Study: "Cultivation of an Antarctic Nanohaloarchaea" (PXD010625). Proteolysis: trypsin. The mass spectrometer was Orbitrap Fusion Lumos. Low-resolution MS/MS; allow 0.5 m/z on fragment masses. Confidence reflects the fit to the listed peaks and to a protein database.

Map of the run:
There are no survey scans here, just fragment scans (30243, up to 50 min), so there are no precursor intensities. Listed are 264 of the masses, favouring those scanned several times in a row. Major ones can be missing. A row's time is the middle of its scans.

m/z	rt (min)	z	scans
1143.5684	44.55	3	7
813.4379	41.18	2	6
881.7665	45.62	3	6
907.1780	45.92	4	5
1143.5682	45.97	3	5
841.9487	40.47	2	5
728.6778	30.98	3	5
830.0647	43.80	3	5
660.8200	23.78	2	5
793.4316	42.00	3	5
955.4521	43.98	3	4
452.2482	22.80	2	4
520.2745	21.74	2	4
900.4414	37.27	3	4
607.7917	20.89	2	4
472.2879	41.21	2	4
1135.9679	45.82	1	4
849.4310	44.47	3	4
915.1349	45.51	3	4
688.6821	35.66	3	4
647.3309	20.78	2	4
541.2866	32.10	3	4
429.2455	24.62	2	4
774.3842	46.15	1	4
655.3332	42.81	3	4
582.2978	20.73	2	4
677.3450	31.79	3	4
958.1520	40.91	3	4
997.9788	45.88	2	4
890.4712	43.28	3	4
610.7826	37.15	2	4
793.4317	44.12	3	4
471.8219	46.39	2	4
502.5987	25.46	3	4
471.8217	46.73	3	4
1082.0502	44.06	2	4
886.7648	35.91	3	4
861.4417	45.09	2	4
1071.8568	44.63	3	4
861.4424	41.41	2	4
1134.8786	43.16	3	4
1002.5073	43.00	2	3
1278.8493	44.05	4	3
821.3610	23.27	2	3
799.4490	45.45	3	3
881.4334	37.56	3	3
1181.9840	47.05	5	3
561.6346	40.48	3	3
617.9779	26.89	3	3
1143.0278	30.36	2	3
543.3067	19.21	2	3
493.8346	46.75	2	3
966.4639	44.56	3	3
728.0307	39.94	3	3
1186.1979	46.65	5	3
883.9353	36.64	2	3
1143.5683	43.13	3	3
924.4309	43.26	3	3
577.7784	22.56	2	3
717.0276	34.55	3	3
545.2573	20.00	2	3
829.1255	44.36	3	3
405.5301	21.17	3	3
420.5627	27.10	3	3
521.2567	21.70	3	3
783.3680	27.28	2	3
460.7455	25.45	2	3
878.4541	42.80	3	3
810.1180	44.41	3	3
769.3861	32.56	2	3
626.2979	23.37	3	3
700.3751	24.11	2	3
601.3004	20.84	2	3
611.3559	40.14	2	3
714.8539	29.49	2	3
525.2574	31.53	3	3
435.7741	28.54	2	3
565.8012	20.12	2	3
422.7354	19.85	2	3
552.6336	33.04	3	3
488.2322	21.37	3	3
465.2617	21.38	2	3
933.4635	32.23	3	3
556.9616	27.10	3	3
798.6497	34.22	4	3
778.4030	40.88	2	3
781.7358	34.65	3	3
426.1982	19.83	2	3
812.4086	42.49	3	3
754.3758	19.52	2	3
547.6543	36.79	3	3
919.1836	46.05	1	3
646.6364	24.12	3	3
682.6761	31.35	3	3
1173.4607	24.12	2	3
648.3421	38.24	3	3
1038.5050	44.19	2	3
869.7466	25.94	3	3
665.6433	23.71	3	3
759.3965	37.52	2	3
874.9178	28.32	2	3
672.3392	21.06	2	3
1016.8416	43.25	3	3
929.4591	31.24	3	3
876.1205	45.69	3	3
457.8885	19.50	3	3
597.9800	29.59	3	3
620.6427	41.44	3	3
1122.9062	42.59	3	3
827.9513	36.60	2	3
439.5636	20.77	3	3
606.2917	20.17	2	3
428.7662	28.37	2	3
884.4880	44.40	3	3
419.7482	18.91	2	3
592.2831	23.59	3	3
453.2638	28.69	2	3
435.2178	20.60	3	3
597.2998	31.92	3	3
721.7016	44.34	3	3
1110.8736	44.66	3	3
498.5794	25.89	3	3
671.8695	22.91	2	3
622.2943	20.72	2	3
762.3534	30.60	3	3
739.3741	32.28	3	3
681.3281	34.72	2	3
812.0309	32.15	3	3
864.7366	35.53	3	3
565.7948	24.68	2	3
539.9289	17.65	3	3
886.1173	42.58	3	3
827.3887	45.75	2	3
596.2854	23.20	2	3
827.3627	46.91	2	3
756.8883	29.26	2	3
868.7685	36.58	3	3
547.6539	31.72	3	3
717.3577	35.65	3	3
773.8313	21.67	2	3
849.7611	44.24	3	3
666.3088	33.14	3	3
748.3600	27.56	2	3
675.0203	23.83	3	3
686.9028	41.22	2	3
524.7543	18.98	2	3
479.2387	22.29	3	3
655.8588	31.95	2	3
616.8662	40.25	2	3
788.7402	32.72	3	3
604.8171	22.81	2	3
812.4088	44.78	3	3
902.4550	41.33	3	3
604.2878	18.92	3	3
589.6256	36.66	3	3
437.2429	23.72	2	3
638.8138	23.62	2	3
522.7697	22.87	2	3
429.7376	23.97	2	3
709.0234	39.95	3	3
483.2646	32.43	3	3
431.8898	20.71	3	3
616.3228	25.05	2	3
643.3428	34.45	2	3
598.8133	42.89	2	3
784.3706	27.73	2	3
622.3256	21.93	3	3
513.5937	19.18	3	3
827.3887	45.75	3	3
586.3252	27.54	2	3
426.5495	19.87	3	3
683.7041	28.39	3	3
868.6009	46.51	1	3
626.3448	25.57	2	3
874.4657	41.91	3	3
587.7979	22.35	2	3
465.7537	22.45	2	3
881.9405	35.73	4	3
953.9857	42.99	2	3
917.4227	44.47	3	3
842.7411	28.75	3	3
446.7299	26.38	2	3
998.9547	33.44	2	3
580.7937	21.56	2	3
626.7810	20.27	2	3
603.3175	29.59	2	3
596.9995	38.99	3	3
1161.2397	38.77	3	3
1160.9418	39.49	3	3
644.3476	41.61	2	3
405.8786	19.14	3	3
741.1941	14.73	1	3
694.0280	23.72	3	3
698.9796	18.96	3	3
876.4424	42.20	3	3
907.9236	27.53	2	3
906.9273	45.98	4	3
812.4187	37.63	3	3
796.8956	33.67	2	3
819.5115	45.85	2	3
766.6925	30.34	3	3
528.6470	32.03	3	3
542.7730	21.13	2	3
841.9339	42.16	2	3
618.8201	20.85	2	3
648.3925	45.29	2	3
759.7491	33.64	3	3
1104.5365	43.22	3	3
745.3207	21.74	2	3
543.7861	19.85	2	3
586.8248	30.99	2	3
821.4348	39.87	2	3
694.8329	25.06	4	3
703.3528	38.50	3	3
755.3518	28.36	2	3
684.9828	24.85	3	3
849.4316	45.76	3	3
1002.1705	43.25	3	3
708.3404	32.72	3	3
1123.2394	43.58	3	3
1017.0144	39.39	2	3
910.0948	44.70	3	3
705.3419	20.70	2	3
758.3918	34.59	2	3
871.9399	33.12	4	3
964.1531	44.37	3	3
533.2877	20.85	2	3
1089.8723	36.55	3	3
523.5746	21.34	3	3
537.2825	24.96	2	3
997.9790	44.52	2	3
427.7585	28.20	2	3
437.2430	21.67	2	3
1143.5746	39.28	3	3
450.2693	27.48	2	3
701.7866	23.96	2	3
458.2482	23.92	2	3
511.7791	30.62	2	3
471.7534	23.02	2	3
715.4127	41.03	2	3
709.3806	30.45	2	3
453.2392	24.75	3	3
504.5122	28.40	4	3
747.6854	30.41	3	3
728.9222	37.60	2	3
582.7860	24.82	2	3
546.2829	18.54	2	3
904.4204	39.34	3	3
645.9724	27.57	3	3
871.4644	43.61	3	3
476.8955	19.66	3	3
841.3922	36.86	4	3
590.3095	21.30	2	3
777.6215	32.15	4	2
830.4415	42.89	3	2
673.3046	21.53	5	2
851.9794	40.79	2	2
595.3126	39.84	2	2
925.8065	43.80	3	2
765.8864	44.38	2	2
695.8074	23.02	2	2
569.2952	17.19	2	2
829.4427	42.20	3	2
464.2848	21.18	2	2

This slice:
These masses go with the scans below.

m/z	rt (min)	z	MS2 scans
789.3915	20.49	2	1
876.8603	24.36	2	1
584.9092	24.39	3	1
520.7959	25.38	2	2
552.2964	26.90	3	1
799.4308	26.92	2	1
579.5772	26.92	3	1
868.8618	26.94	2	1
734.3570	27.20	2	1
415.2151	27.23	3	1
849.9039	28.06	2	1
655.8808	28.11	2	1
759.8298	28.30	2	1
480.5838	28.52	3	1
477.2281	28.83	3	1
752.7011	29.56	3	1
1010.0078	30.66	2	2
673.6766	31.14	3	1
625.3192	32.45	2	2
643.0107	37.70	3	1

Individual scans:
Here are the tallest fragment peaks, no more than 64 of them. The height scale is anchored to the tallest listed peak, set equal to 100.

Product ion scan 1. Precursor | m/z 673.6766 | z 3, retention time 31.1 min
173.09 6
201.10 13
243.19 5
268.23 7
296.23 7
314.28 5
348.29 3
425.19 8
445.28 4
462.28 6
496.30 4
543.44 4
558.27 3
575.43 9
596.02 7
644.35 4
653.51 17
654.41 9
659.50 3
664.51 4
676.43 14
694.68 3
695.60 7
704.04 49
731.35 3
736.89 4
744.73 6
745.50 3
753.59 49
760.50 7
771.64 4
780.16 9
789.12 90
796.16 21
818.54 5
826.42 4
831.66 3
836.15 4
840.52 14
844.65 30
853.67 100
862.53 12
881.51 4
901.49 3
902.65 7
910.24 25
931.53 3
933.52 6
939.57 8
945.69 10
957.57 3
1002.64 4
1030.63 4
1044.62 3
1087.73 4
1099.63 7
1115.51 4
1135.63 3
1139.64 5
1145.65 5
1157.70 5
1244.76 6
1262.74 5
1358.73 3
Peptide candidates: {"EAIEAVTDRTAWTLNNSK": 0.99}
Assigned peaks:
173.09 6 a2
201.10 13 b2
243.19 5 n/a
268.23 7 n/a
296.23 7 b3-H2O
314.28 5 b3
348.29 3 y3
425.19 8 b4-H2O
445.28 4 y4-NH3
462.28 6 y4
496.30 4 b5-H2O
543.44 4 n/a
558.27 3 n/a
575.43 9 y5
596.02 7 y10++
644.35 4 n/a
653.51 17 y11++
654.41 9 n/a
659.50 3 n/a
664.51 4 n/a
676.43 14 y6
694.68 3 n/a
695.60 7 n/a
704.04 49 y12++
731.35 3 n/a
736.89 4 n/a
744.73 6 n/a
745.50 3 n/a
753.59 49 y13++
760.50 7 n/a
771.64 4 n/a
780.16 9 n/a
789.12 90 y14++
796.16 21 n/a
818.54 5 n/a
826.42 4 n/a
831.66 3 n/a
836.15 4 n/a
840.52 14 n/a
844.65 30 y15-H2O++ or y7-H2O
853.67 100 y15++
862.53 12 y7
881.51 4 n/a
901.49 3 n/a
902.65 7 n/a
910.24 25 y16++
931.53 3 n/a
933.52 6 y8
939.57 8 n/a
945.69 10 y17++
957.57 3 n/a
1002.64 4 n/a
1030.63 4 n/a
1044.62 3 n/a
1087.73 4 n/a
1099.63 7 n/a
1115.51 4 n/a
1135.63 3 n/a
1139.64 5 b11-H2O
1145.65 5 n/a
1157.70 5 b11
1244.76 6 n/a
1262.74 5 n/a
1358.73 3 n/a

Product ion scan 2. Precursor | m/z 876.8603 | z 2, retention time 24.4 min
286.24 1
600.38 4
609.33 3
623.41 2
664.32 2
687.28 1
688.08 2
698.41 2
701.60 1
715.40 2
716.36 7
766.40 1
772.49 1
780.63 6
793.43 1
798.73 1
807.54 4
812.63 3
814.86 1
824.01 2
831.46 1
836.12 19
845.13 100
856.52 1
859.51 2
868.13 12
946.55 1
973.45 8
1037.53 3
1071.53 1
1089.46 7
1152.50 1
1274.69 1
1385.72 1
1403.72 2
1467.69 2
Peptide candidates: {"EREWDEEDRM(ox)VGEG": 0.99}
Assigned peaks:
286.24 1 b2
600.38 4 n/a
609.33 3 n/a
623.41 2 n/a
664.32 2 y6
687.28 1 n/a
688.08 2 n/a
698.41 2 n/a
701.60 1 n/a
715.40 2 n/a
716.36 7 b5
766.40 1 n/a
772.49 1 n/a
780.63 6 n/a
793.43 1 n/a
798.73 1 n/a
807.54 4 n/a
812.63 3 y13++
814.86 1 n/a
824.01 2 n/a
831.46 1 n/a
836.12 19 n/a
845.13 100 n/a
856.52 1 n/a
859.51 2 n/a
868.13 12 p-H2O++
946.55 1 n/a
973.45 8 n/a
1037.53 3 y9
1071.53 1 n/a
1089.46 7 b8
1152.50 1 n/a
1274.69 1 n/a
1385.72 1 n/a
1403.72 2 n/a
1467.69 2 n/a

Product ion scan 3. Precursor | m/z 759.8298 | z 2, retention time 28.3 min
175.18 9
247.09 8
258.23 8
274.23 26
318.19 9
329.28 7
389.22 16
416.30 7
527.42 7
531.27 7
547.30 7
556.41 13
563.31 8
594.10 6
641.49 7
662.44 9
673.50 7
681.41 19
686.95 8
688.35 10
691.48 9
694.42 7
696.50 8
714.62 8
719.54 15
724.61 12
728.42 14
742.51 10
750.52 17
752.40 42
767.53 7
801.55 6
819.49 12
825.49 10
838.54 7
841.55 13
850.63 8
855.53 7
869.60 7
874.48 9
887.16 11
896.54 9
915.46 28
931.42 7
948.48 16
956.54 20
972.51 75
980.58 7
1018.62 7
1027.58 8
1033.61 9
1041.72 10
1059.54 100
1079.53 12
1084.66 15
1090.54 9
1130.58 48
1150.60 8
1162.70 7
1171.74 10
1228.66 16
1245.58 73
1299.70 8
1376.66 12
Peptide candidates: {"AAMDASGYAYEDVR": 0.99}
Assigned peaks:
175.18 9 y1
247.09 8 n/a
258.23 8 n/a
274.23 26 b3 or y2
318.19 9 n/a
329.28 7 n/a
389.22 16 b4 or y3
416.30 7 n/a
527.42 7 n/a
531.27 7 n/a
547.30 7 b6
556.41 13 n/a
563.31 8 n/a
594.10 6 n/a
641.49 7 n/a
662.44 9 n/a
673.50 7 n/a
681.41 19 y5
686.95 8 n/a
688.35 10 n/a
691.48 9 n/a
694.42 7 n/a
696.50 8 n/a
714.62 8 n/a
719.54 15 n/a
724.61 12 y13++
728.42 14 n/a
742.51 10 n/a
750.52 17 n/a
752.40 42 y6
767.53 7 b8
801.55 6 n/a
819.49 12 n/a
825.49 10 n/a
838.54 7 b9
841.55 13 n/a
850.63 8 n/a
855.53 7 n/a
869.60 7 n/a
874.48 9 n/a
887.16 11 n/a
896.54 9 n/a
915.46 28 y7
931.42 7 n/a
948.48 16 n/a
956.54 20 n/a
972.51 75 y8
980.58 7 n/a
1018.62 7 n/a
1027.58 8 n/a
1033.61 9 n/a
1041.72 10 n/a
1059.54 100 y9
1079.53 12 n/a
1084.66 15 n/a
1090.54 9 n/a
1130.58 48 y10
1150.60 8 n/a
1162.70 7 n/a
1171.74 10 n/a
1228.66 16 y11-NH3
1245.58 73 y11
1299.70 8 n/a
1376.66 12 y12

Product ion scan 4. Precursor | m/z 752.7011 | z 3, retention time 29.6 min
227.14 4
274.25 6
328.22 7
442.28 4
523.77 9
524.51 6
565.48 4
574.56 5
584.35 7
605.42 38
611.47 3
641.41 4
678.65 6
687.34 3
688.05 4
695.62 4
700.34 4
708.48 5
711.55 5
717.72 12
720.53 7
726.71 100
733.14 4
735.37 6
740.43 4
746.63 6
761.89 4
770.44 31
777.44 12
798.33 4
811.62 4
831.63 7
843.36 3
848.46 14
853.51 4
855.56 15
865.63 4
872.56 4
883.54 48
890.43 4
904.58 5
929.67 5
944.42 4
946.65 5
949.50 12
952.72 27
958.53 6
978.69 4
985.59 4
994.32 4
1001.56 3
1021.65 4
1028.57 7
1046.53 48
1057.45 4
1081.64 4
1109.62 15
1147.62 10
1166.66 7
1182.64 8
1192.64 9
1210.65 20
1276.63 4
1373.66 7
Peptide candidates: {"LRAGADGELPETPTAGDPAFDR": 0.99}
Assigned peaks:
227.14 4 n/a
274.25 6 n/a
328.22 7 n/a
442.28 4 b9++
523.77 9 y10++
524.51 6 n/a
565.48 4 n/a
574.56 5 y11++
584.35 7 b6
605.42 38 y5
611.47 3 n/a
641.41 4 b7
678.65 6 n/a
687.34 3 y13++
688.05 4 n/a
695.62 4 n/a
700.34 4 n/a
708.48 5 n/a
711.55 5 n/a
717.72 12 n/a
720.53 7 y6
726.71 100 n/a
733.14 4 n/a
735.37 6 n/a
740.43 4 b15++
746.63 6 n/a
761.89 4 n/a
770.44 31 b8
777.44 12 y7
798.33 4 n/a
811.62 4 n/a
831.63 7 n/a
843.36 3 n/a
848.46 14 y8
853.51 4 n/a
855.56 15 a9
865.63 4 n/a
872.56 4 n/a
883.54 48 b9
890.43 4 n/a
904.58 5 n/a
929.67 5 n/a
944.42 4 n/a
946.65 5 n/a
949.50 12 y9
952.72 27 n/a
958.53 6 y19++
978.69 4 n/a
985.59 4 n/a
994.32 4 n/a
1001.56 3 n/a
1021.65 4 n/a
1028.57 7 y10-H2O
1046.53 48 y10
1057.45 4 n/a
1081.64 4 n/a
1109.62 15 b11
1147.62 10 y11
1166.66 7 n/a
1182.64 8 n/a
1192.64 9 b12-H2O
1210.65 20 b12
1276.63 4 y12
1373.66 7 y13

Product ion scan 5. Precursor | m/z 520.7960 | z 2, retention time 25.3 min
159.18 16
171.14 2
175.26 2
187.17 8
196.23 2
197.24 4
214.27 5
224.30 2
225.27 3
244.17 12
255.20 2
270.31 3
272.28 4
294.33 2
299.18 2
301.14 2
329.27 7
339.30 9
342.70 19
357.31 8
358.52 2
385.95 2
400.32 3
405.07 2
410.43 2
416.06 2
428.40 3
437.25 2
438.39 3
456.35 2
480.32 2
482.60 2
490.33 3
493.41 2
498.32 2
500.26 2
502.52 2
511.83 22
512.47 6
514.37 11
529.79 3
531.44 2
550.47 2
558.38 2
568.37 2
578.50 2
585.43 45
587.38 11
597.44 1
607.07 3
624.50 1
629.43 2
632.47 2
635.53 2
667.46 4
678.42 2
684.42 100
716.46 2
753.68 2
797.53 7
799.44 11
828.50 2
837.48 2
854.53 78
Peptide candidates: {"SVGLVANQPR": 0.85, "SVGIVANQPR": 0.15}
Assigned peaks (top candidate):
159.18 16 a2
171.14 2 n/a
175.26 2 n/a
187.17 8 b2
196.23 2 n/a
197.24 4 n/a
214.27 5 n/a
224.30 2 n/a
225.27 3 n/a
244.17 12 b3
255.20 2 n/a
270.31 3 n/a
272.28 4 y2
294.33 2 n/a
299.18 2 n/a
301.14 2 n/a
329.27 7 a4
339.30 9 b4-H2O
342.70 19 y6++
357.31 8 b4
358.52 2 n/a
385.95 2 n/a
400.32 3 y3
405.07 2 n/a
410.43 2 n/a
416.06 2 n/a
428.40 3 n/a
437.25 2 n/a
438.39 3 b5-H2O
456.35 2 b5
480.32 2 n/a
482.60 2 n/a
490.33 3 n/a
493.41 2 n/a
498.32 2 n/a
500.26 2 n/a
502.52 2 n/a
511.83 22 p-H2O++
512.47 6 n/a
514.37 11 y4
529.79 3 n/a
531.44 2 n/a
550.47 2 n/a
558.38 2 n/a
568.37 2 n/a
578.50 2 n/a
585.43 45 y5
587.38 11 n/a
597.44 1 n/a
607.07 3 n/a
624.50 1 n/a
629.43 2 n/a
632.47 2 n/a
635.53 2 n/a
667.46 4 y6-NH3
678.42 2 n/a
684.42 100 y6
716.46 2 n/a
753.68 2 n/a
797.53 7 y7
799.44 11 n/a
828.50 2 n/a
837.48 2 n/a
854.53 78 y8

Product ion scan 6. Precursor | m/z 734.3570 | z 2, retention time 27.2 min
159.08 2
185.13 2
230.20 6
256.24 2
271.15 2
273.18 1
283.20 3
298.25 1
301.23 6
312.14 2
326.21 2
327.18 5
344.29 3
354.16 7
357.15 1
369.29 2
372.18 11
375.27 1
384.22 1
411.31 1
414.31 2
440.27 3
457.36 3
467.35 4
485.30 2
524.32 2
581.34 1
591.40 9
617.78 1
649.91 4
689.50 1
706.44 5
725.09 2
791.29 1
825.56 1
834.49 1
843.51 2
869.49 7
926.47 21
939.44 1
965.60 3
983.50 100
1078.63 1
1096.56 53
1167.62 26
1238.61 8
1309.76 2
Peptide candidates: {"TGAAALGGYDSETVR": 0.99}
Assigned peaks:
159.08 2 n/a
185.13 2 n/a
230.20 6 b3
256.24 2 y2-H2O
271.15 2 n/a
273.18 1 n/a
283.20 3 b4-H2O
298.25 1 n/a
301.23 6 b4
312.14 2 n/a
326.21 2 n/a
327.18 5 n/a
344.29 3 a5
354.16 7 b5-H2O
357.15 1 n/a
369.29 2 n/a
372.18 11 b5
375.27 1 y3
384.22 1 n/a
411.31 1 n/a
414.31 2 n/a
440.27 3 n/a
457.36 3 a6
467.35 4 b6-H2O
485.30 2 b6
524.32 2 b7-H2O
581.34 1 b8-H2O
591.40 9 y5
617.78 1 n/a
649.91 4 n/a
689.50 1 n/a
706.44 5 y6
725.09 2 n/a
791.29 1 n/a
825.56 1 n/a
834.49 1 n/a
843.51 2 n/a
869.49 7 y7
926.47 21 y8
939.44 1 n/a
965.60 3 y9-H2O
983.50 100 y9
1078.63 1 n/a
1096.56 53 y10
1167.62 26 y11
1238.61 8 y12
1309.76 2 n/a

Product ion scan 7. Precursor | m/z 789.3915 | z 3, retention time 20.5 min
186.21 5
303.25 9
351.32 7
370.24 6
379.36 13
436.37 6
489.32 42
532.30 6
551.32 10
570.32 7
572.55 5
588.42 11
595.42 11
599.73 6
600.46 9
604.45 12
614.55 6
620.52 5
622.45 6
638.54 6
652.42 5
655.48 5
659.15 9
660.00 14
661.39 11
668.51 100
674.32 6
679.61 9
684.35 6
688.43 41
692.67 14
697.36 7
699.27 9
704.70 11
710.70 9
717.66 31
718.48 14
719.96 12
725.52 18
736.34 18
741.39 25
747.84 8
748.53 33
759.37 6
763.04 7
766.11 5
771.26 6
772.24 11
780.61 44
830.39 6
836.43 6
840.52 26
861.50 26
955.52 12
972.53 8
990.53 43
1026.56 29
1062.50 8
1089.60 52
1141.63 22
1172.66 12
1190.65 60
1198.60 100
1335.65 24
Peptide candidates: unassigned

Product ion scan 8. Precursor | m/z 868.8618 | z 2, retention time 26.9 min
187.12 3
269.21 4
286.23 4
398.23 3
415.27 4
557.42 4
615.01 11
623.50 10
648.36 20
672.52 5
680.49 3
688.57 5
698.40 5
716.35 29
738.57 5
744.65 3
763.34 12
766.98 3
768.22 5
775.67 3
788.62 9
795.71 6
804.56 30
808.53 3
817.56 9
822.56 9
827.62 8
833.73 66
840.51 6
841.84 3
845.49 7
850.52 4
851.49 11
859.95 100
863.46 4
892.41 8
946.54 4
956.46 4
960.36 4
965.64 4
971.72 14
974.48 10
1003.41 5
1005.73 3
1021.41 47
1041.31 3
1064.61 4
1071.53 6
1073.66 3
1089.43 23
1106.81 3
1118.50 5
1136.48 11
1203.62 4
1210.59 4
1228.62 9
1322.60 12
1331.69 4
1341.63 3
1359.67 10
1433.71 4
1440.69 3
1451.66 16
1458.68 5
Against scan 2, this peptide measures about 16.00 Da lighter. Recurring here: scan 2's b2, b5 and b8. Shifted by that mass, divided by the ion's charge: that scan's y6 to 648.36, y9 to 1021.41, y13++ to 804.56.
Peptide candidates: {"EREWDEEDRMVGEG": 0.99}
Assigned peaks:
187.12 3 y2-H2O
269.21 4 b2-NH3
286.23 4 b2
398.23 3 b3-NH3
415.27 4 b3
557.42 4 n/a
615.01 11 n/a
623.50 10 b9++
648.36 20 y6
672.52 5 n/a
680.49 3 n/a
688.57 5 n/a
698.40 5 b5-H2O
716.35 29 b5
738.57 5 n/a
744.65 3 n/a
763.34 12 y7
766.98 3 n/a
768.22 5 n/a
775.67 3 n/a
788.62 9 n/a
795.71 6 n/a
804.56 30 y13++
808.53 3 n/a
817.56 9 n/a
822.56 9 b13-H2O++
827.62 8 n/a
833.73 66 n/a
840.51 6 n/a
841.84 3 n/a
845.49 7 b6
850.52 4 n/a
851.49 11 n/a
859.95 100 p-H2O++
863.46 4 n/a
892.41 8 y8
946.54 4 n/a
956.46 4 b7-H2O
960.36 4 n/a
965.64 4 n/a
971.72 14 n/a
974.48 10 b7
1003.41 5 y9-H2O
1005.73 3 n/a
1021.41 47 y9
1041.31 3 n/a
1064.61 4 n/a
1071.53 6 b8-H2O
1073.66 3 n/a
1089.43 23 b8
1106.81 3 n/a
1118.50 5 y10-H2O
1136.48 11 y10
1203.62 4 n/a
1210.59 4 n/a
1228.62 9 b9-NH3
1322.60 12 y11
1331.69 4 n/a
1341.63 3 n/a
1359.67 10 b10-NH3
1433.71 4 y12-H2O
1440.69 3 n/a
1451.66 16 y12
1458.68 5 b11-NH3

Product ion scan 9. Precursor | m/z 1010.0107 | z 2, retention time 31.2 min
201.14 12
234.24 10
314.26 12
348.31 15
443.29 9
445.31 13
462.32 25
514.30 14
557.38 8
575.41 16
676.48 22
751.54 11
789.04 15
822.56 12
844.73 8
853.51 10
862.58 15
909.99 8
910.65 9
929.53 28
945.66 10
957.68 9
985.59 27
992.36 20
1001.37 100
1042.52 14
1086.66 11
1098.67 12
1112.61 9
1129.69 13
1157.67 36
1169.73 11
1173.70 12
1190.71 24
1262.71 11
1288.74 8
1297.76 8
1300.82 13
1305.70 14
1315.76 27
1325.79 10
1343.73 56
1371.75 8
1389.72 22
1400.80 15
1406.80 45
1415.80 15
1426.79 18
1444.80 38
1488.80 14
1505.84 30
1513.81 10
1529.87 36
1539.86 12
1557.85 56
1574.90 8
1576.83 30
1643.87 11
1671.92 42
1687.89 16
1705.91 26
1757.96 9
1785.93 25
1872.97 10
The same neutral mass as scan 1, in a different charge state and at about the same time. Recurring here: scan 1's y4, y5, y6, y7, y14++, y15++, y16++ and y17++.
Peptide candidates: {"EAIEAVTDRTAWTLNNSK": 0.99}
Assigned peaks:
201.14 12 b2
234.24 10 y2
314.26 12 b3
348.31 15 y3
443.29 9 b4
445.31 13 y4-NH3
462.32 25 y4
514.30 14 b5
557.38 8 y5-H2O
575.41 16 y5
676.48 22 y6
751.54 11 n/a
789.04 15 y14++
822.56 12 n/a
844.73 8 y15-H2O++
853.51 10 y15++
862.58 15 y7
909.99 8 y16++
910.65 9 n/a
929.53 28 n/a
945.66 10 y17++
957.68 9 n/a
985.59 27 b9
992.36 20 n/a
1001.37 100 p-H2O++
1042.52 14 n/a
1086.66 11 b10
1098.67 12 n/a
1112.61 9 n/a
1129.69 13 a11
1157.67 36 b11
1169.73 11 n/a
1173.70 12 y10-NH3
1190.71 24 y10
1262.71 11 n/a
1288.74 8 y11-NH3
1297.76 8 n/a
1300.82 13 n/a
1305.70 14 y11
1315.76 27 a12
1325.79 10 b12-H2O
1343.73 56 b12
1371.75 8 n/a
1389.72 22 y12-NH3
1400.80 15 n/a
1406.80 45 y12
1415.80 15 n/a
1426.79 18 b13-H2O
1444.80 38 b13
1488.80 14 y13-NH3
1505.84 30 y13
1513.81 10 n/a
1529.87 36 a14
1539.86 12 b14-H2O
1557.85 56 b14
1574.90 8 n/a
1576.83 30 y14
1643.87 11 a15
1671.92 42 b15
1687.89 16 y15-H2O
1705.91 26 y15
1757.96 9 a16
1785.93 25 b16
1872.97 10 b17

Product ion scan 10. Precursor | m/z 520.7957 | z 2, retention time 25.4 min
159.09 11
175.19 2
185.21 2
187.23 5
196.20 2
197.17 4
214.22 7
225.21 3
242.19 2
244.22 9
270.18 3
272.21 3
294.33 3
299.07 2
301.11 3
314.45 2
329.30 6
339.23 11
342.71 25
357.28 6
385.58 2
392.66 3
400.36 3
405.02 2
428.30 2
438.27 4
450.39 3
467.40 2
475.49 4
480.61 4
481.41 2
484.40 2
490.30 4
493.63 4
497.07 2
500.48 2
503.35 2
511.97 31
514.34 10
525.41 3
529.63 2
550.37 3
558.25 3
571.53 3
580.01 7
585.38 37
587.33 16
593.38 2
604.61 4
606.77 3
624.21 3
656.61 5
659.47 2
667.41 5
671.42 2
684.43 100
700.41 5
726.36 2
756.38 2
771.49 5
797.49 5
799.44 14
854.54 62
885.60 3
The same precursor as scan 5 and at about the same time. The peaks in common include scan 5's y2, y3, y4, y5, y6, y6++, y7 and y8.
Peptide candidates: {"SVGLVANQPR": 0.85, "SVGIVANQPR": 0.15}
Assigned peaks (top candidate):
159.09 11 a2
175.19 2 y1
185.21 2 n/a
187.23 5 b2
196.20 2 n/a
197.17 4 n/a
214.22 7 n/a
225.21 3 n/a
242.19 2 n/a
244.22 9 b3
270.18 3 n/a
272.21 3 y2
294.33 3 n/a
299.07 2 n/a
301.11 3 n/a
314.45 2 n/a
329.30 6 a4
339.23 11 b4-H2O
342.71 25 y6++
357.28 6 b4
385.58 2 n/a
392.66 3 n/a
400.36 3 y3
405.02 2 n/a
428.30 2 n/a
438.27 4 b5-H2O
450.39 3 n/a
467.40 2 n/a
475.49 4 n/a
480.61 4 n/a
481.41 2 n/a
484.40 2 n/a
490.30 4 n/a
493.63 4 n/a
497.07 2 n/a
500.48 2 n/a
503.35 2 n/a
511.97 31 p-H2O++
514.34 10 y4
525.41 3 n/a
529.63 2 n/a
550.37 3 n/a
558.25 3 n/a
571.53 3 n/a
580.01 7 n/a
585.38 37 y5
587.33 16 n/a
593.38 2 n/a
604.61 4 n/a
606.77 3 n/a
624.21 3 n/a
656.61 5 n/a
659.47 2 n/a
667.41 5 y6-NH3
671.42 2 n/a
684.43 100 y6
700.41 5 n/a
726.36 2 n/a
756.38 2 n/a
771.49 5 n/a
797.49 5 y7
799.44 14 n/a
854.54 62 y8
885.60 3 n/a

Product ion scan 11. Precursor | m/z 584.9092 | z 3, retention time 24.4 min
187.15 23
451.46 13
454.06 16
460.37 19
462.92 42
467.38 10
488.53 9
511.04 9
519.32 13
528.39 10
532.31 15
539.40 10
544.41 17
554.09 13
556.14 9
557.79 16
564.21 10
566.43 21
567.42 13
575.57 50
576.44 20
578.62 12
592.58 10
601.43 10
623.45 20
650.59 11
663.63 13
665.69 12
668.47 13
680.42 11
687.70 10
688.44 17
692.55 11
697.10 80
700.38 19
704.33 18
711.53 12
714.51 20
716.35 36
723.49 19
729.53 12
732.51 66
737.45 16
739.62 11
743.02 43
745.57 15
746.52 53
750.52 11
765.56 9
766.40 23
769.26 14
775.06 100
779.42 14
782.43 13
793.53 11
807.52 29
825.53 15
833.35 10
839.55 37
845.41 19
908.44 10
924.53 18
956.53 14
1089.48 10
Relative to scan 8, the neutral mass is about 16.00 Da heavier. Recurring here: scan 8's b5, b6, b8 and b9++. Moved by the same mass: scan 8's y7 to 779.42, y8 to 908.44.
Peptide candidates: {"EREWDEEDRM(ox)VGEG": 0.99}
Assigned peaks:
187.15 23 y2-H2O
451.46 13 n/a
454.06 16 n/a
460.37 19 n/a
462.92 42 n/a
467.38 10 n/a
488.53 9 n/a
511.04 9 n/a
519.32 13 y9++
528.39 10 n/a
532.31 15 n/a
539.40 10 n/a
544.41 17 n/a
554.09 13 n/a
556.14 9 n/a
557.79 16 n/a
564.21 10 n/a
566.43 21 n/a
567.42 13 n/a
575.57 50 n/a
576.44 20 n/a
578.62 12 n/a
592.58 10 n/a
601.43 10 b4
623.45 20 b9++
650.59 11 n/a
663.63 13 n/a
665.69 12 n/a
668.47 13 n/a
680.42 11 n/a
687.70 10 n/a
688.44 17 n/a
692.55 11 n/a
697.10 80 b10++
700.38 19 n/a
704.33 18 n/a
711.53 12 n/a
714.51 20 n/a
716.35 36 b5
723.49 19 n/a
729.53 12 n/a
732.51 66 n/a
737.45 16 n/a
739.62 11 n/a
743.02 43 n/a
745.57 15 n/a
746.52 53 b11++
750.52 11 n/a
765.56 9 n/a
766.40 23 n/a
769.26 14 n/a
775.06 100 b12++
779.42 14 y7
782.43 13 n/a
793.53 11 n/a
807.52 29 n/a
825.53 15 n/a
833.35 10 n/a
839.55 37 b13++
845.41 19 b6
908.44 10 y8
924.53 18 n/a
956.53 14 n/a
1089.48 10 b8

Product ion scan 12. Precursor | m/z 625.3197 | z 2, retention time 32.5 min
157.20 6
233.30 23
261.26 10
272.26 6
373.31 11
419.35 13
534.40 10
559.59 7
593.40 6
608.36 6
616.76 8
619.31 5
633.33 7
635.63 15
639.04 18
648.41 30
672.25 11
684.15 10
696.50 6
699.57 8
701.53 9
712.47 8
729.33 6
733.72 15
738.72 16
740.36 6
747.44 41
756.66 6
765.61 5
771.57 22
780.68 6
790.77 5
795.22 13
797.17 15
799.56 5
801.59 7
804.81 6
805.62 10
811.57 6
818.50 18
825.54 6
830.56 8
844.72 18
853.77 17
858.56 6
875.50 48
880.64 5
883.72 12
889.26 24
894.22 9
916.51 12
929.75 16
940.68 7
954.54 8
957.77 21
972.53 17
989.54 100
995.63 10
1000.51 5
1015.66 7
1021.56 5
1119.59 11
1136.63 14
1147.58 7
Peptide candidates: {"LFNGAVNDFPR": 0.99}
Assigned peaks:
157.20 6 y1-H2O
233.30 23 a2
261.26 10 b2
272.26 6 y2
373.31 11 n/a
419.35 13 y3
534.40 10 y4
559.59 7 n/a
593.40 6 n/a
608.36 6 n/a
616.76 8 n/a
619.31 5 n/a
633.33 7 n/a
635.63 15 n/a
639.04 18 n/a
648.41 30 y5
672.25 11 n/a
684.15 10 n/a
696.50 6 n/a
699.57 8 n/a
701.53 9 n/a
712.47 8 n/a
729.33 6 n/a
733.72 15 n/a
738.72 16 n/a
740.36 6 n/a
747.44 41 y6
756.66 6 n/a
765.61 5 n/a
771.57 22 n/a
780.68 6 n/a
790.77 5 n/a
795.22 13 n/a
797.17 15 n/a
799.56 5 n/a
801.59 7 n/a
804.81 6 n/a
805.62 10 n/a
811.57 6 n/a
818.50 18 y7
825.54 6 n/a
830.56 8 n/a
844.72 18 n/a
853.77 17 n/a
858.56 6 y8-NH3
875.50 48 y8
880.64 5 n/a
883.72 12 n/a
889.26 24 n/a
894.22 9 n/a
916.51 12 n/a
929.75 16 n/a
940.68 7 n/a
954.54 8 n/a
957.77 21 n/a
972.53 17 y9-NH3
989.54 100 y9
995.63 10 n/a
1000.51 5 n/a
1015.66 7 n/a
1021.56 5 n/a
1119.59 11 y10-NH3
1136.63 14 y10
1147.58 7 n/a

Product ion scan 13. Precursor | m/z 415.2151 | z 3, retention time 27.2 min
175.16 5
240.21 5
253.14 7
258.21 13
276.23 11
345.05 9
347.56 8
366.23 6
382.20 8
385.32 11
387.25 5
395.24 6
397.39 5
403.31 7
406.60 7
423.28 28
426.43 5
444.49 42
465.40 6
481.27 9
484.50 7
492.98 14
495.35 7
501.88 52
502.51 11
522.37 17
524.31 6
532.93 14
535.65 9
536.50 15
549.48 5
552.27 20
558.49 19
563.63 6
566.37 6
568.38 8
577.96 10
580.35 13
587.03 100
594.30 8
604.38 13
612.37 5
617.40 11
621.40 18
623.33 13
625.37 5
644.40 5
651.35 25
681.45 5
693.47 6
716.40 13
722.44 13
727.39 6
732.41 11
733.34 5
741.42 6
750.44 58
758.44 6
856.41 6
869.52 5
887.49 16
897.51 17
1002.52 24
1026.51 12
Peptide candidates: {"AGIDHEVVFEK": 0.99}
Assigned peaks:
175.16 5 n/a
240.21 5 n/a
253.14 7 n/a
258.21 13 y2-H2O
276.23 11 y2
345.05 9 n/a
347.56 8 n/a
366.23 6 n/a
382.20 8 n/a
385.32 11 n/a
387.25 5 n/a
395.24 6 n/a
397.39 5 n/a
403.31 7 n/a
406.60 7 n/a
423.28 28 y3
426.43 5 n/a
444.49 42 y7++
465.40 6 n/a
481.27 9 n/a
484.50 7 n/a
492.98 14 y8-H2O++
495.35 7 n/a
501.88 52 y8++
502.51 11 n/a
522.37 17 y4
524.31 6 n/a
532.93 14 n/a
535.65 9 n/a
536.50 15 n/a
549.48 5 n/a
552.27 20 n/a
558.49 19 y9++
563.63 6 n/a
566.37 6 n/a
568.38 8 n/a
577.96 10 y10-H2O++
580.35 13 n/a
587.03 100 y10++
594.30 8 n/a
604.38 13 y5-NH3
612.37 5 n/a
617.40 11 n/a
621.40 18 y5
623.33 13 b6
625.37 5 n/a
644.40 5 n/a
651.35 25 n/a
681.45 5 n/a
693.47 6 n/a
716.40 13 n/a
722.44 13 b7
727.39 6 n/a
732.41 11 y6-H2O
733.34 5 y6-H2O 13C
741.42 6 n/a
750.44 58 y6
758.44 6 n/a
856.41 6 n/a
869.52 5 y7-H2O
887.49 16 y7
897.51 17 n/a
1002.52 24 y8
1026.51 12 n/a

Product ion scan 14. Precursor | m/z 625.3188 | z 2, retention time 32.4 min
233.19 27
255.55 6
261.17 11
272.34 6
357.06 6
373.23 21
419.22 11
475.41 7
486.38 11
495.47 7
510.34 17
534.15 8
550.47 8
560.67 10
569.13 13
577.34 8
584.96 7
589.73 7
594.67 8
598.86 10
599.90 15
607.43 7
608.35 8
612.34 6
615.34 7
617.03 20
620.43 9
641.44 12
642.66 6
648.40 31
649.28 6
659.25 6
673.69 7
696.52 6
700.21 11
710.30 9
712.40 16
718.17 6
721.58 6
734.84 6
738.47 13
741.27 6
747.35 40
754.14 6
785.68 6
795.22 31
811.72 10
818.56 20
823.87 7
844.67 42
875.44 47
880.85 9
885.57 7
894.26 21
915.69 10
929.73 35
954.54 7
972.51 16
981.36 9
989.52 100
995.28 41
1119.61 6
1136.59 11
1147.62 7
Same precursor as scan 12 and at about the same time. Shared peaks include scan 12's y3, y4, y5, y6, y7, y8, y9 and y10.
Peptide candidates: {"LFNGAVNDFPR": 0.99}
Assigned peaks:
233.19 27 a2
255.55 6 n/a
261.17 11 b2
272.34 6 y2
357.06 6 b3-H2O
373.23 21 n/a
419.22 11 y3
475.41 7 n/a
486.38 11 y9-H2O++ or b5-NH3
495.47 7 y9++
510.34 17 n/a
534.15 8 y4
550.47 8 n/a
560.67 10 n/a
569.13 13 n/a
577.34 8 n/a
584.96 7 n/a
589.73 7 n/a
594.67 8 n/a
598.86 10 n/a
599.90 15 n/a
607.43 7 n/a
608.35 8 n/a
612.34 6 n/a
615.34 7 n/a
617.03 20 n/a
620.43 9 n/a
641.44 12 n/a
642.66 6 n/a
648.40 31 y5
649.28 6 y5 13C
659.25 6 n/a
673.69 7 n/a
696.52 6 n/a
700.21 11 n/a
710.30 9 n/a
712.40 16 n/a
718.17 6 n/a
721.58 6 n/a
734.84 6 n/a
738.47 13 n/a
741.27 6 n/a
747.35 40 y6
754.14 6 n/a
785.68 6 n/a
795.22 31 n/a
811.72 10 n/a
818.56 20 y7
823.87 7 n/a
844.67 42 n/a
875.44 47 y8
880.85 9 n/a
885.57 7 n/a
894.26 21 n/a
915.69 10 n/a
929.73 35 n/a
954.54 7 n/a
972.51 16 y9-NH3
981.36 9 n/a
989.52 100 y9
995.28 41 n/a
1119.61 6 y10-NH3
1136.59 11 y10
1147.62 7 n/a

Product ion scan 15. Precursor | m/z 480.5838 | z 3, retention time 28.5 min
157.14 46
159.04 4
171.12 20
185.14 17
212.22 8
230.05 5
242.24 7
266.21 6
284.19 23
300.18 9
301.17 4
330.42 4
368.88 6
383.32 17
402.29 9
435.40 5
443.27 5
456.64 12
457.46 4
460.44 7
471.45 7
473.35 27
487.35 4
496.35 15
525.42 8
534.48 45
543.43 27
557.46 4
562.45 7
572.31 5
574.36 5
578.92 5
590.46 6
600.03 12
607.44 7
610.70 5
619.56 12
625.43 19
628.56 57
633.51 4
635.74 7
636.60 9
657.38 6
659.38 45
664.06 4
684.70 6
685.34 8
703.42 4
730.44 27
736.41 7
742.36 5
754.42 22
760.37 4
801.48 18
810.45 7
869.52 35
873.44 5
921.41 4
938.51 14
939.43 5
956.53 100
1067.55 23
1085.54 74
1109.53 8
Peptide candidates: {"ALGLESDEEIVHK": 0.99}
Assigned peaks:
157.14 46 a2
159.04 4 n/a
171.12 20 n/a
185.14 17 b2
212.22 8 n/a
230.05 5 n/a
242.24 7 b3
266.21 6 y2-H2O
284.19 23 y2
300.18 9 n/a
301.17 4 n/a
330.42 4 n/a
368.88 6 n/a
383.32 17 y3
402.29 9 n/a
435.40 5 y7++
443.27 5 n/a
456.64 12 n/a
457.46 4 n/a
460.44 7 n/a
471.45 7 n/a
473.35 27 n/a
487.35 4 n/a
496.35 15 y4
525.42 8 n/a
534.48 45 y9-H2O++
543.43 27 y9++
557.46 4 n/a
562.45 7 n/a
572.31 5 n/a
574.36 5 n/a
578.92 5 b11++
590.46 6 n/a
600.03 12 y10++
607.44 7 y5-H2O
610.70 5 n/a
619.56 12 y11-H2O++
625.43 19 y5
628.56 57 y11++
633.51 4 n/a
635.74 7 n/a
636.60 9 n/a
657.38 6 n/a
659.38 45 n/a
664.06 4 n/a
684.70 6 n/a
685.34 8 n/a
703.42 4 n/a
730.44 27 n/a
736.41 7 y6-H2O
742.36 5 n/a
754.42 22 y6
760.37 4 n/a
801.48 18 n/a
810.45 7 n/a
869.52 35 y7
873.44 5 n/a
921.41 4 n/a
938.51 14 y8-H2O
939.43 5 n/a
956.53 100 y8
1067.55 23 y9-H2O
1085.54 74 y9
1109.53 8 n/a

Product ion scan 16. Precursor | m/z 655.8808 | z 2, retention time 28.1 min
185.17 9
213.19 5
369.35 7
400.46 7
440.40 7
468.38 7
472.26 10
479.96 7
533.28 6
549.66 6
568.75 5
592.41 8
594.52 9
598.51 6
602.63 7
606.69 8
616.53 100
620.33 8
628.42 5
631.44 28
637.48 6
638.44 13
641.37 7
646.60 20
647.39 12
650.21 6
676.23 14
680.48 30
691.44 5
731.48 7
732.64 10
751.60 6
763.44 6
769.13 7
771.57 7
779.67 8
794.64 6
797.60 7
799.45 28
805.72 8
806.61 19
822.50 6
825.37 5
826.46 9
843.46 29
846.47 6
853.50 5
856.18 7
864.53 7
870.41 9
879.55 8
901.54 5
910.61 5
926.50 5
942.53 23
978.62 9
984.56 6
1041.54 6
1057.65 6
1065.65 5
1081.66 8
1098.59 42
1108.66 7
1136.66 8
Peptide candidates: {"LVRVPDAAGVSAR": 0.99}
Assigned peaks:
185.17 9 a2
213.19 5 b2
369.35 7 b3
400.46 7 n/a
440.40 7 a4
468.38 7 b4
472.26 10 n/a
479.96 7 n/a
533.28 6 n/a
549.66 6 n/a
568.75 5 n/a
592.41 8 n/a
594.52 9 n/a
598.51 6 n/a
602.63 7 n/a
606.69 8 n/a
616.53 100 n/a
620.33 8 n/a
628.42 5 n/a
631.44 28 y7
637.48 6 n/a
638.44 13 n/a
641.37 7 n/a
646.60 20 n/a
647.39 12 n/a
650.21 6 n/a
676.23 14 n/a
680.48 30 b6
691.44 5 n/a
731.48 7 n/a
732.64 10 n/a
751.60 6 b7
763.44 6 n/a
769.13 7 n/a
771.57 7 n/a
779.67 8 n/a
794.64 6 n/a
797.60 7 n/a
799.45 28 n/a
805.72 8 n/a
806.61 19 n/a
822.50 6 b8
825.37 5 y9-H2O
826.46 9 y9-NH3
843.46 29 y9
846.47 6 n/a
853.50 5 n/a
856.18 7 n/a
864.53 7 n/a
870.41 9 n/a
879.55 8 b9
901.54 5 n/a
910.61 5 n/a
926.50 5 n/a
942.53 23 y10
978.62 9 b10
984.56 6 n/a
1041.54 6 n/a
1057.65 6 n/a
1065.65 5 b11
1081.66 8 y11-NH3
1098.59 42 y11
1108.66 7 a12
1136.66 8 b12

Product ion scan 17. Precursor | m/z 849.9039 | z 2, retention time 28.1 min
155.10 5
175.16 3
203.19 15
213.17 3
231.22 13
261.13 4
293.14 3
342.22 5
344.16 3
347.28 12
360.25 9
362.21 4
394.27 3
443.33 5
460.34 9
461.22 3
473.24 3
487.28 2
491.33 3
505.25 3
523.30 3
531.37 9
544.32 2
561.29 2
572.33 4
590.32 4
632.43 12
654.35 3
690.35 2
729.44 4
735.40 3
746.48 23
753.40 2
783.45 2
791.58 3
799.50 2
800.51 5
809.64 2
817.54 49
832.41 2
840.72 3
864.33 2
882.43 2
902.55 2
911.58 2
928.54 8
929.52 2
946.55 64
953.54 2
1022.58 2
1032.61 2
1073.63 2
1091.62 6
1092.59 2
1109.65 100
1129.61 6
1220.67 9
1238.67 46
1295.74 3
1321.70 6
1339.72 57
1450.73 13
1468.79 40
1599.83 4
Peptide candidates: {"VMETEYEANTAIATR": 0.99}
Assigned peaks:
155.10 5 n/a
175.16 3 y1
203.19 15 a2
213.17 3 b2-H2O
231.22 13 b2
261.13 4 n/a
293.14 3 n/a
342.22 5 b3-H2O
344.16 3 n/a
347.28 12 y3
360.25 9 b3
362.21 4 n/a
394.27 3 n/a
443.33 5 n/a
460.34 9 y4
461.22 3 n/a
473.24 3 n/a
487.28 2 n/a
491.33 3 n/a
505.25 3 n/a
523.30 3 n/a
531.37 9 y5
544.32 2 n/a
561.29 2 n/a
572.33 4 b5-H2O
590.32 4 b5
632.43 12 y6
654.35 3 n/a
690.35 2 n/a
729.44 4 y7-NH3
735.40 3 b6-H2O
746.48 23 y7
753.40 2 b6
783.45 2 n/a
791.58 3 n/a
799.50 2 y8-H2O
800.51 5 n/a
809.64 2 n/a
817.54 49 y8
832.41 2 n/a
840.72 3 n/a
864.33 2 b7-H2O
882.43 2 b7
902.55 2 n/a
911.58 2 n/a
928.54 8 y9-H2O
929.52 2 n/a
946.55 64 y9
953.54 2 b8
1022.58 2 n/a
1032.61 2 n/a
1073.63 2 n/a
1091.62 6 y10-H2O
1092.59 2 n/a
1109.65 100 y10
1129.61 6 n/a
1220.67 9 y11-H2O
1238.67 46 y11
1295.74 3 n/a
1321.70 6 y12-H2O
1339.72 57 y12
1450.73 13 y13-H2O
1468.79 40 y13
1599.83 4 y14

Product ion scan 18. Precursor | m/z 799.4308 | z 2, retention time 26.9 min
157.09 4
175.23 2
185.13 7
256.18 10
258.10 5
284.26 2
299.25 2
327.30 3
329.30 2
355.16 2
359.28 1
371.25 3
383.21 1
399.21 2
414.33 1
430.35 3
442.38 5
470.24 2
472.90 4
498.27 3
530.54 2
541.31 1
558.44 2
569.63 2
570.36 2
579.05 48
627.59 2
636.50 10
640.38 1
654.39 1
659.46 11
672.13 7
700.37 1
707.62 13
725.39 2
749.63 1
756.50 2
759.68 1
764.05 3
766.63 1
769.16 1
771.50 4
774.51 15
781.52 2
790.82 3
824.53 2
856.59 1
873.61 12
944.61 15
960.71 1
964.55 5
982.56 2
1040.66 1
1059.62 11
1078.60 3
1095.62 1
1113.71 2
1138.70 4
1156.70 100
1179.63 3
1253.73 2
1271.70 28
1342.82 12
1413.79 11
Peptide candidates: {"ALAADPDAVDTKAAIR": 0.99}
Assigned peaks:
157.09 4 n/a
175.23 2 n/a
185.13 7 b2
256.18 10 b3
258.10 5 n/a
284.26 2 n/a
299.25 2 n/a
327.30 3 b4
329.30 2 n/a
355.16 2 n/a
359.28 1 y3
371.25 3 n/a
383.21 1 n/a
399.21 2 n/a
414.33 1 n/a
430.35 3 y4
442.38 5 b5
470.24 2 n/a
472.90 4 y9++
498.27 3 n/a
530.54 2 y10++
541.31 1 n/a
558.44 2 y5
569.63 2 n/a
570.36 2 n/a
579.05 48 y11++
627.59 2 n/a
636.50 10 y12++
640.38 1 n/a
654.39 1 b7
659.46 11 y6
672.13 7 y13++
700.37 1 n/a
707.62 13 y14++
725.39 2 b8
749.63 1 n/a
756.50 2 n/a
759.68 1 n/a
764.05 3 y15++
766.63 1 n/a
769.16 1 n/a
771.50 4 n/a
774.51 15 y7
781.52 2 n/a
790.82 3 n/a
824.53 2 n/a
856.59 1 n/a
873.61 12 y8
944.61 15 y9
960.71 1 n/a
964.55 5 n/a
982.56 2 n/a
1040.66 1 n/a
1059.62 11 y10
1078.60 3 n/a
1095.62 1 n/a
1113.71 2 n/a
1138.70 4 y11-H2O
1156.70 100 y11
1179.63 3 n/a
1253.73 2 y12-H2O
1271.70 28 y12
1342.82 12 y13
1413.79 11 y14

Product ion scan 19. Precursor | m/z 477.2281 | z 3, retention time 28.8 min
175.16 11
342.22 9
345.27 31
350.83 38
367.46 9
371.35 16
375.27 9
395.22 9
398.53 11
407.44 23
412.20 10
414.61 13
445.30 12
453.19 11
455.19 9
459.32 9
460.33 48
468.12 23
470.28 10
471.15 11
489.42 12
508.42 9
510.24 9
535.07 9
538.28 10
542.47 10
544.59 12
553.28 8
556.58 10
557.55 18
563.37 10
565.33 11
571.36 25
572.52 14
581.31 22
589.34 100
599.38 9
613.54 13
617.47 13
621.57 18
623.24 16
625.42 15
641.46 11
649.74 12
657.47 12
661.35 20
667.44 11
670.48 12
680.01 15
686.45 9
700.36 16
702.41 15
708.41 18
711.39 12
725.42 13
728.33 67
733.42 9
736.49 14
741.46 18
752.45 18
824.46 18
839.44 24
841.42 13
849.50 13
Peptide candidates: {"ADEHQFIEDGLR": 0.99}
Assigned peaks:
175.16 11 y1
342.22 9 n/a
345.27 31 y3
350.83 38 n/a
367.46 9 n/a
371.35 16 n/a
375.27 9 n/a
395.22 9 n/a
398.53 11 n/a
407.44 23 n/a
412.20 10 n/a
414.61 13 n/a
445.30 12 n/a
453.19 11 b4
455.19 9 n/a
459.32 9 n/a
460.33 48 y4
468.12 23 n/a
470.28 10 n/a
471.15 11 n/a
489.42 12 y8++
508.42 9 n/a
510.24 9 n/a
535.07 9 n/a
538.28 10 n/a
542.47 10 n/a
544.59 12 n/a
553.28 8 a5
556.58 10 n/a
557.55 18 n/a
563.37 10 n/a
565.33 11 n/a
571.36 25 y5-H2O
572.52 14 n/a
581.31 22 b5
589.34 100 y5
599.38 9 n/a
613.54 13 n/a
617.47 13 n/a
621.57 18 n/a
623.24 16 n/a
625.42 15 n/a
641.46 11 n/a
649.74 12 n/a
657.47 12 n/a
661.35 20 n/a
667.44 11 n/a
670.48 12 n/a
680.01 15 y11++
686.45 9 n/a
700.36 16 n/a
702.41 15 y6
708.41 18 n/a
711.39 12 n/a
725.42 13 n/a
728.33 67 b6
733.42 9 n/a
736.49 14 n/a
741.46 18 n/a
752.45 18 n/a
824.46 18 n/a
839.44 24 n/a
841.42 13 b7
849.50 13 y7

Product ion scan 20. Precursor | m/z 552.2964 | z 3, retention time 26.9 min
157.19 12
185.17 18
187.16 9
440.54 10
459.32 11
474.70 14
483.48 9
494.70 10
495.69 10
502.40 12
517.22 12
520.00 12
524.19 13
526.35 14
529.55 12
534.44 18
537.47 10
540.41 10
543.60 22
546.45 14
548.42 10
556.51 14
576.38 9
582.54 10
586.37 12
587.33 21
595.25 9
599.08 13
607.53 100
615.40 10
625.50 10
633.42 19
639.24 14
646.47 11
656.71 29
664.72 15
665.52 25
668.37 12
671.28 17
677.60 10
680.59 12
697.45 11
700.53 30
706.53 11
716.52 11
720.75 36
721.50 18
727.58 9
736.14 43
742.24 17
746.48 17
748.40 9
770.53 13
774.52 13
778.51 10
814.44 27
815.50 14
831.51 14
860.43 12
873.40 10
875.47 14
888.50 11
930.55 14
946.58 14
Relative to scan 18, the neutral mass is about 57.02 Da heavier. Recurring here: scan 18's b2. Moved by the same mass, divided by the ion's charge: scan 18's y5 to 615.40, y6 to 716.52, y7 to 831.51, y8 to 930.55, y11++ to 607.53.
Peptide candidates: {"ALAADPDAVDTK(cam)AAIR": 0.60, "ALAADPDAVD(cam)TKAAIR": 0.05}
Assigned peaks (top candidate):
157.19 12 a2 or y1-H2O
185.17 18 b2
187.16 9 n/a
440.54 10 n/a
459.32 11 n/a
474.70 14 n/a
483.48 9 n/a
494.70 10 n/a
495.69 10 n/a
502.40 12 n/a
517.22 12 n/a
520.00 12 n/a
524.19 13 n/a
526.35 14 n/a
529.55 12 n/a
534.44 18 n/a
537.47 10 n/a
540.41 10 n/a
543.60 22 n/a
546.45 14 p-H2O+++
548.42 10 n/a
556.51 14 n/a
576.38 9 n/a
582.54 10 n/a
586.37 12 n/a
587.33 21 n/a
595.25 9 n/a
599.08 13 n/a
607.53 100 y11++
615.40 10 y5
625.50 10 n/a
633.42 19 n/a
639.24 14 n/a
646.47 11 n/a
656.71 29 n/a
664.72 15 n/a
665.52 25 n/a
668.37 12 n/a
671.28 17 n/a
677.60 10 n/a
680.59 12 n/a
697.45 11 n/a
700.53 30 y13++
706.53 11 n/a
716.52 11 y6
720.75 36 n/a
721.50 18 n/a
727.58 9 n/a
736.14 43 y14++
742.24 17 n/a
746.48 17 n/a
748.40 9 n/a
770.53 13 n/a
774.52 13 n/a
778.51 10 n/a
814.44 27 n/a
815.50 14 n/a
831.51 14 y7
860.43 12 n/a
873.40 10 n/a
875.47 14 n/a
888.50 11 n/a
930.55 14 y8
946.58 14 n/a

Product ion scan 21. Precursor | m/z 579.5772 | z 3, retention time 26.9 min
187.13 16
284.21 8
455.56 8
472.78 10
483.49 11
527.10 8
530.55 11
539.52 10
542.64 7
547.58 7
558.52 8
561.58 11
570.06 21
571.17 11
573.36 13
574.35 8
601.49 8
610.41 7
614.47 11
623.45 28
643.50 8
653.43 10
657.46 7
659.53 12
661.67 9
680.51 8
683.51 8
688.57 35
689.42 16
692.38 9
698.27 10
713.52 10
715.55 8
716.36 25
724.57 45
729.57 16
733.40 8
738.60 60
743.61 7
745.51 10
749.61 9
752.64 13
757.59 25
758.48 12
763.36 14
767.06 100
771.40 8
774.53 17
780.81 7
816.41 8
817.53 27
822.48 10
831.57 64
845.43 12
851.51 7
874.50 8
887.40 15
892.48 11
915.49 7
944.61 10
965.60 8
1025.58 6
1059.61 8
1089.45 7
The same neutral mass as scan 8, at another charge and at about the same time. Shared peaks include scan 8's b5, b6, b8, b9++, y7 and y8.
Peptide candidates: {"EREWDEEDRMVGEG": 0.99}
Assigned peaks:
187.13 16 y2-H2O
284.21 8 n/a
455.56 8 n/a
472.78 10 n/a
483.49 11 n/a
527.10 8 n/a
530.55 11 n/a
539.52 10 n/a
542.64 7 n/a
547.58 7 n/a
558.52 8 n/a
561.58 11 n/a
570.06 21 n/a
571.17 11 n/a
573.36 13 n/a
574.35 8 n/a
601.49 8 b4
610.41 7 n/a
614.47 11 b9-H2O++
623.45 28 b9++
643.50 8 n/a
653.43 10 n/a
657.46 7 n/a
659.53 12 n/a
661.67 9 n/a
680.51 8 n/a
683.51 8 n/a
688.57 35 b10++
689.42 16 n/a
692.38 9 n/a
698.27 10 b5-H2O
713.52 10 n/a
715.55 8 n/a
716.36 25 b5
724.57 45 n/a
729.57 16 b11-H2O++
733.40 8 n/a
738.60 60 b11++
743.61 7 n/a
745.51 10 n/a
749.61 9 n/a
752.64 13 n/a
757.59 25 n/a
758.48 12 n/a
763.36 14 y7
767.06 100 b12++
771.40 8 n/a
774.53 17 n/a
780.81 7 n/a
816.41 8 n/a
817.53 27 n/a
822.48 10 b13-H2O++
831.57 64 b13++
845.43 12 b6
851.51 7 n/a
874.50 8 n/a
887.40 15 n/a
892.48 11 y8
915.49 7 n/a
944.61 10 n/a
965.60 8 n/a
1025.58 6 n/a
1059.61 8 n/a
1089.45 7 b8

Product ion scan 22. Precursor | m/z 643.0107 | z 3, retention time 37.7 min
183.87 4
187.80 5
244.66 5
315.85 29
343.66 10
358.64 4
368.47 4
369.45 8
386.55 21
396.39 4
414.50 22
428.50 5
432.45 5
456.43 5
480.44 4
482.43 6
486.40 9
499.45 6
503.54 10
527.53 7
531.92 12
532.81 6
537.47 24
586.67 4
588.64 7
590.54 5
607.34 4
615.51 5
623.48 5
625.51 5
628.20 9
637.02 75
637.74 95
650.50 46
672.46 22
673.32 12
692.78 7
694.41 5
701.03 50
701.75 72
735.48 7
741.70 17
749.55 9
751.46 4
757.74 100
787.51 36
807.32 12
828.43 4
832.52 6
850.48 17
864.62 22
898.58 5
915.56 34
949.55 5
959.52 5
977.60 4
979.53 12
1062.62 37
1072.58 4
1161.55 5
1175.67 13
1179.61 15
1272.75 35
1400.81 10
Peptide candidates: {"AGADVLGAPLFQHLGGTFR": 0.99}
Assigned peaks:
183.87 4 n/a
187.80 5 n/a
244.66 5 n/a
315.85 29 n/a
343.66 10 n/a
358.64 4 n/a
368.47 4 n/a
369.45 8 n/a
386.55 21 n/a
396.39 4 n/a
414.50 22 n/a
428.50 5 n/a
432.45 5 n/a
456.43 5 n/a
480.44 4 y4
482.43 6 n/a
486.40 9 n/a
499.45 6 n/a
503.54 10 n/a
527.53 7 n/a
531.92 12 y9++
532.81 6 n/a
537.47 24 y5
586.67 4 n/a
588.64 7 y10++
590.54 5 n/a
607.34 4 n/a
615.51 5 n/a
623.48 5 n/a
625.51 5 n/a
628.20 9 n/a
637.02 75 y11++
637.74 95 n/a
650.50 46 y6
672.46 22 y12++
673.32 12 n/a
692.78 7 n/a
694.41 5 n/a
701.03 50 y13++
701.75 72 n/a
735.48 7 n/a
741.70 17 n/a
749.55 9 n/a
751.46 4 n/a
757.74 100 y14++
787.51 36 y7
807.32 12 y15++
828.43 4 n/a
832.52 6 n/a
850.48 17 n/a
864.62 22 y16++
898.58 5 y8-NH3
915.56 34 y8
949.55 5 n/a
959.52 5 n/a
977.60 4 n/a
979.53 12 n/a
1062.62 37 y9
1072.58 4 n/a
1161.55 5 n/a
1175.67 13 y10
1179.61 15 n/a
1272.75 35 y11
1400.81 10 y13

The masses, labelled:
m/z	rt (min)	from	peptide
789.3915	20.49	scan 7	unassigned
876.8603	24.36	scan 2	EREWDEEDRM(ox)VGEG
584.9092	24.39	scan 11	EREWDEEDRM(ox)VGEG
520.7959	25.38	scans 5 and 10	SVGLVANQPR
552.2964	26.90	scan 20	ALAADPDAVDTK(cam)AAIR (uncertain)
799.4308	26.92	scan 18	ALAADPDAVDTKAAIR
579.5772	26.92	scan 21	EREWDEEDRMVGEG
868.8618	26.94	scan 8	EREWDEEDRMVGEG
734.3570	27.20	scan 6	TGAAALGGYDSETVR
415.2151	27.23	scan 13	AGIDHEVVFEK
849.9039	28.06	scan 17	VMETEYEANTAIATR
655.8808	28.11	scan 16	LVRVPDAAGVSAR
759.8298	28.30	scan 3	AAMDASGYAYEDVR
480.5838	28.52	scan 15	ALGLESDEEIVHK
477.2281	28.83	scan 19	ADEHQFIEDGLR
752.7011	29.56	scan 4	LRAGADGELPETPTAGDPAFDR
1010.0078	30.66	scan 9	EAIEAVTDRTAWTLNNSK
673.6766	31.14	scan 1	EAIEAVTDRTAWTLNNSK
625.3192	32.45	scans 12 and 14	LFNGAVNDFPR
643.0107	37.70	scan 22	AGADVLGAPLFQHLGGTFR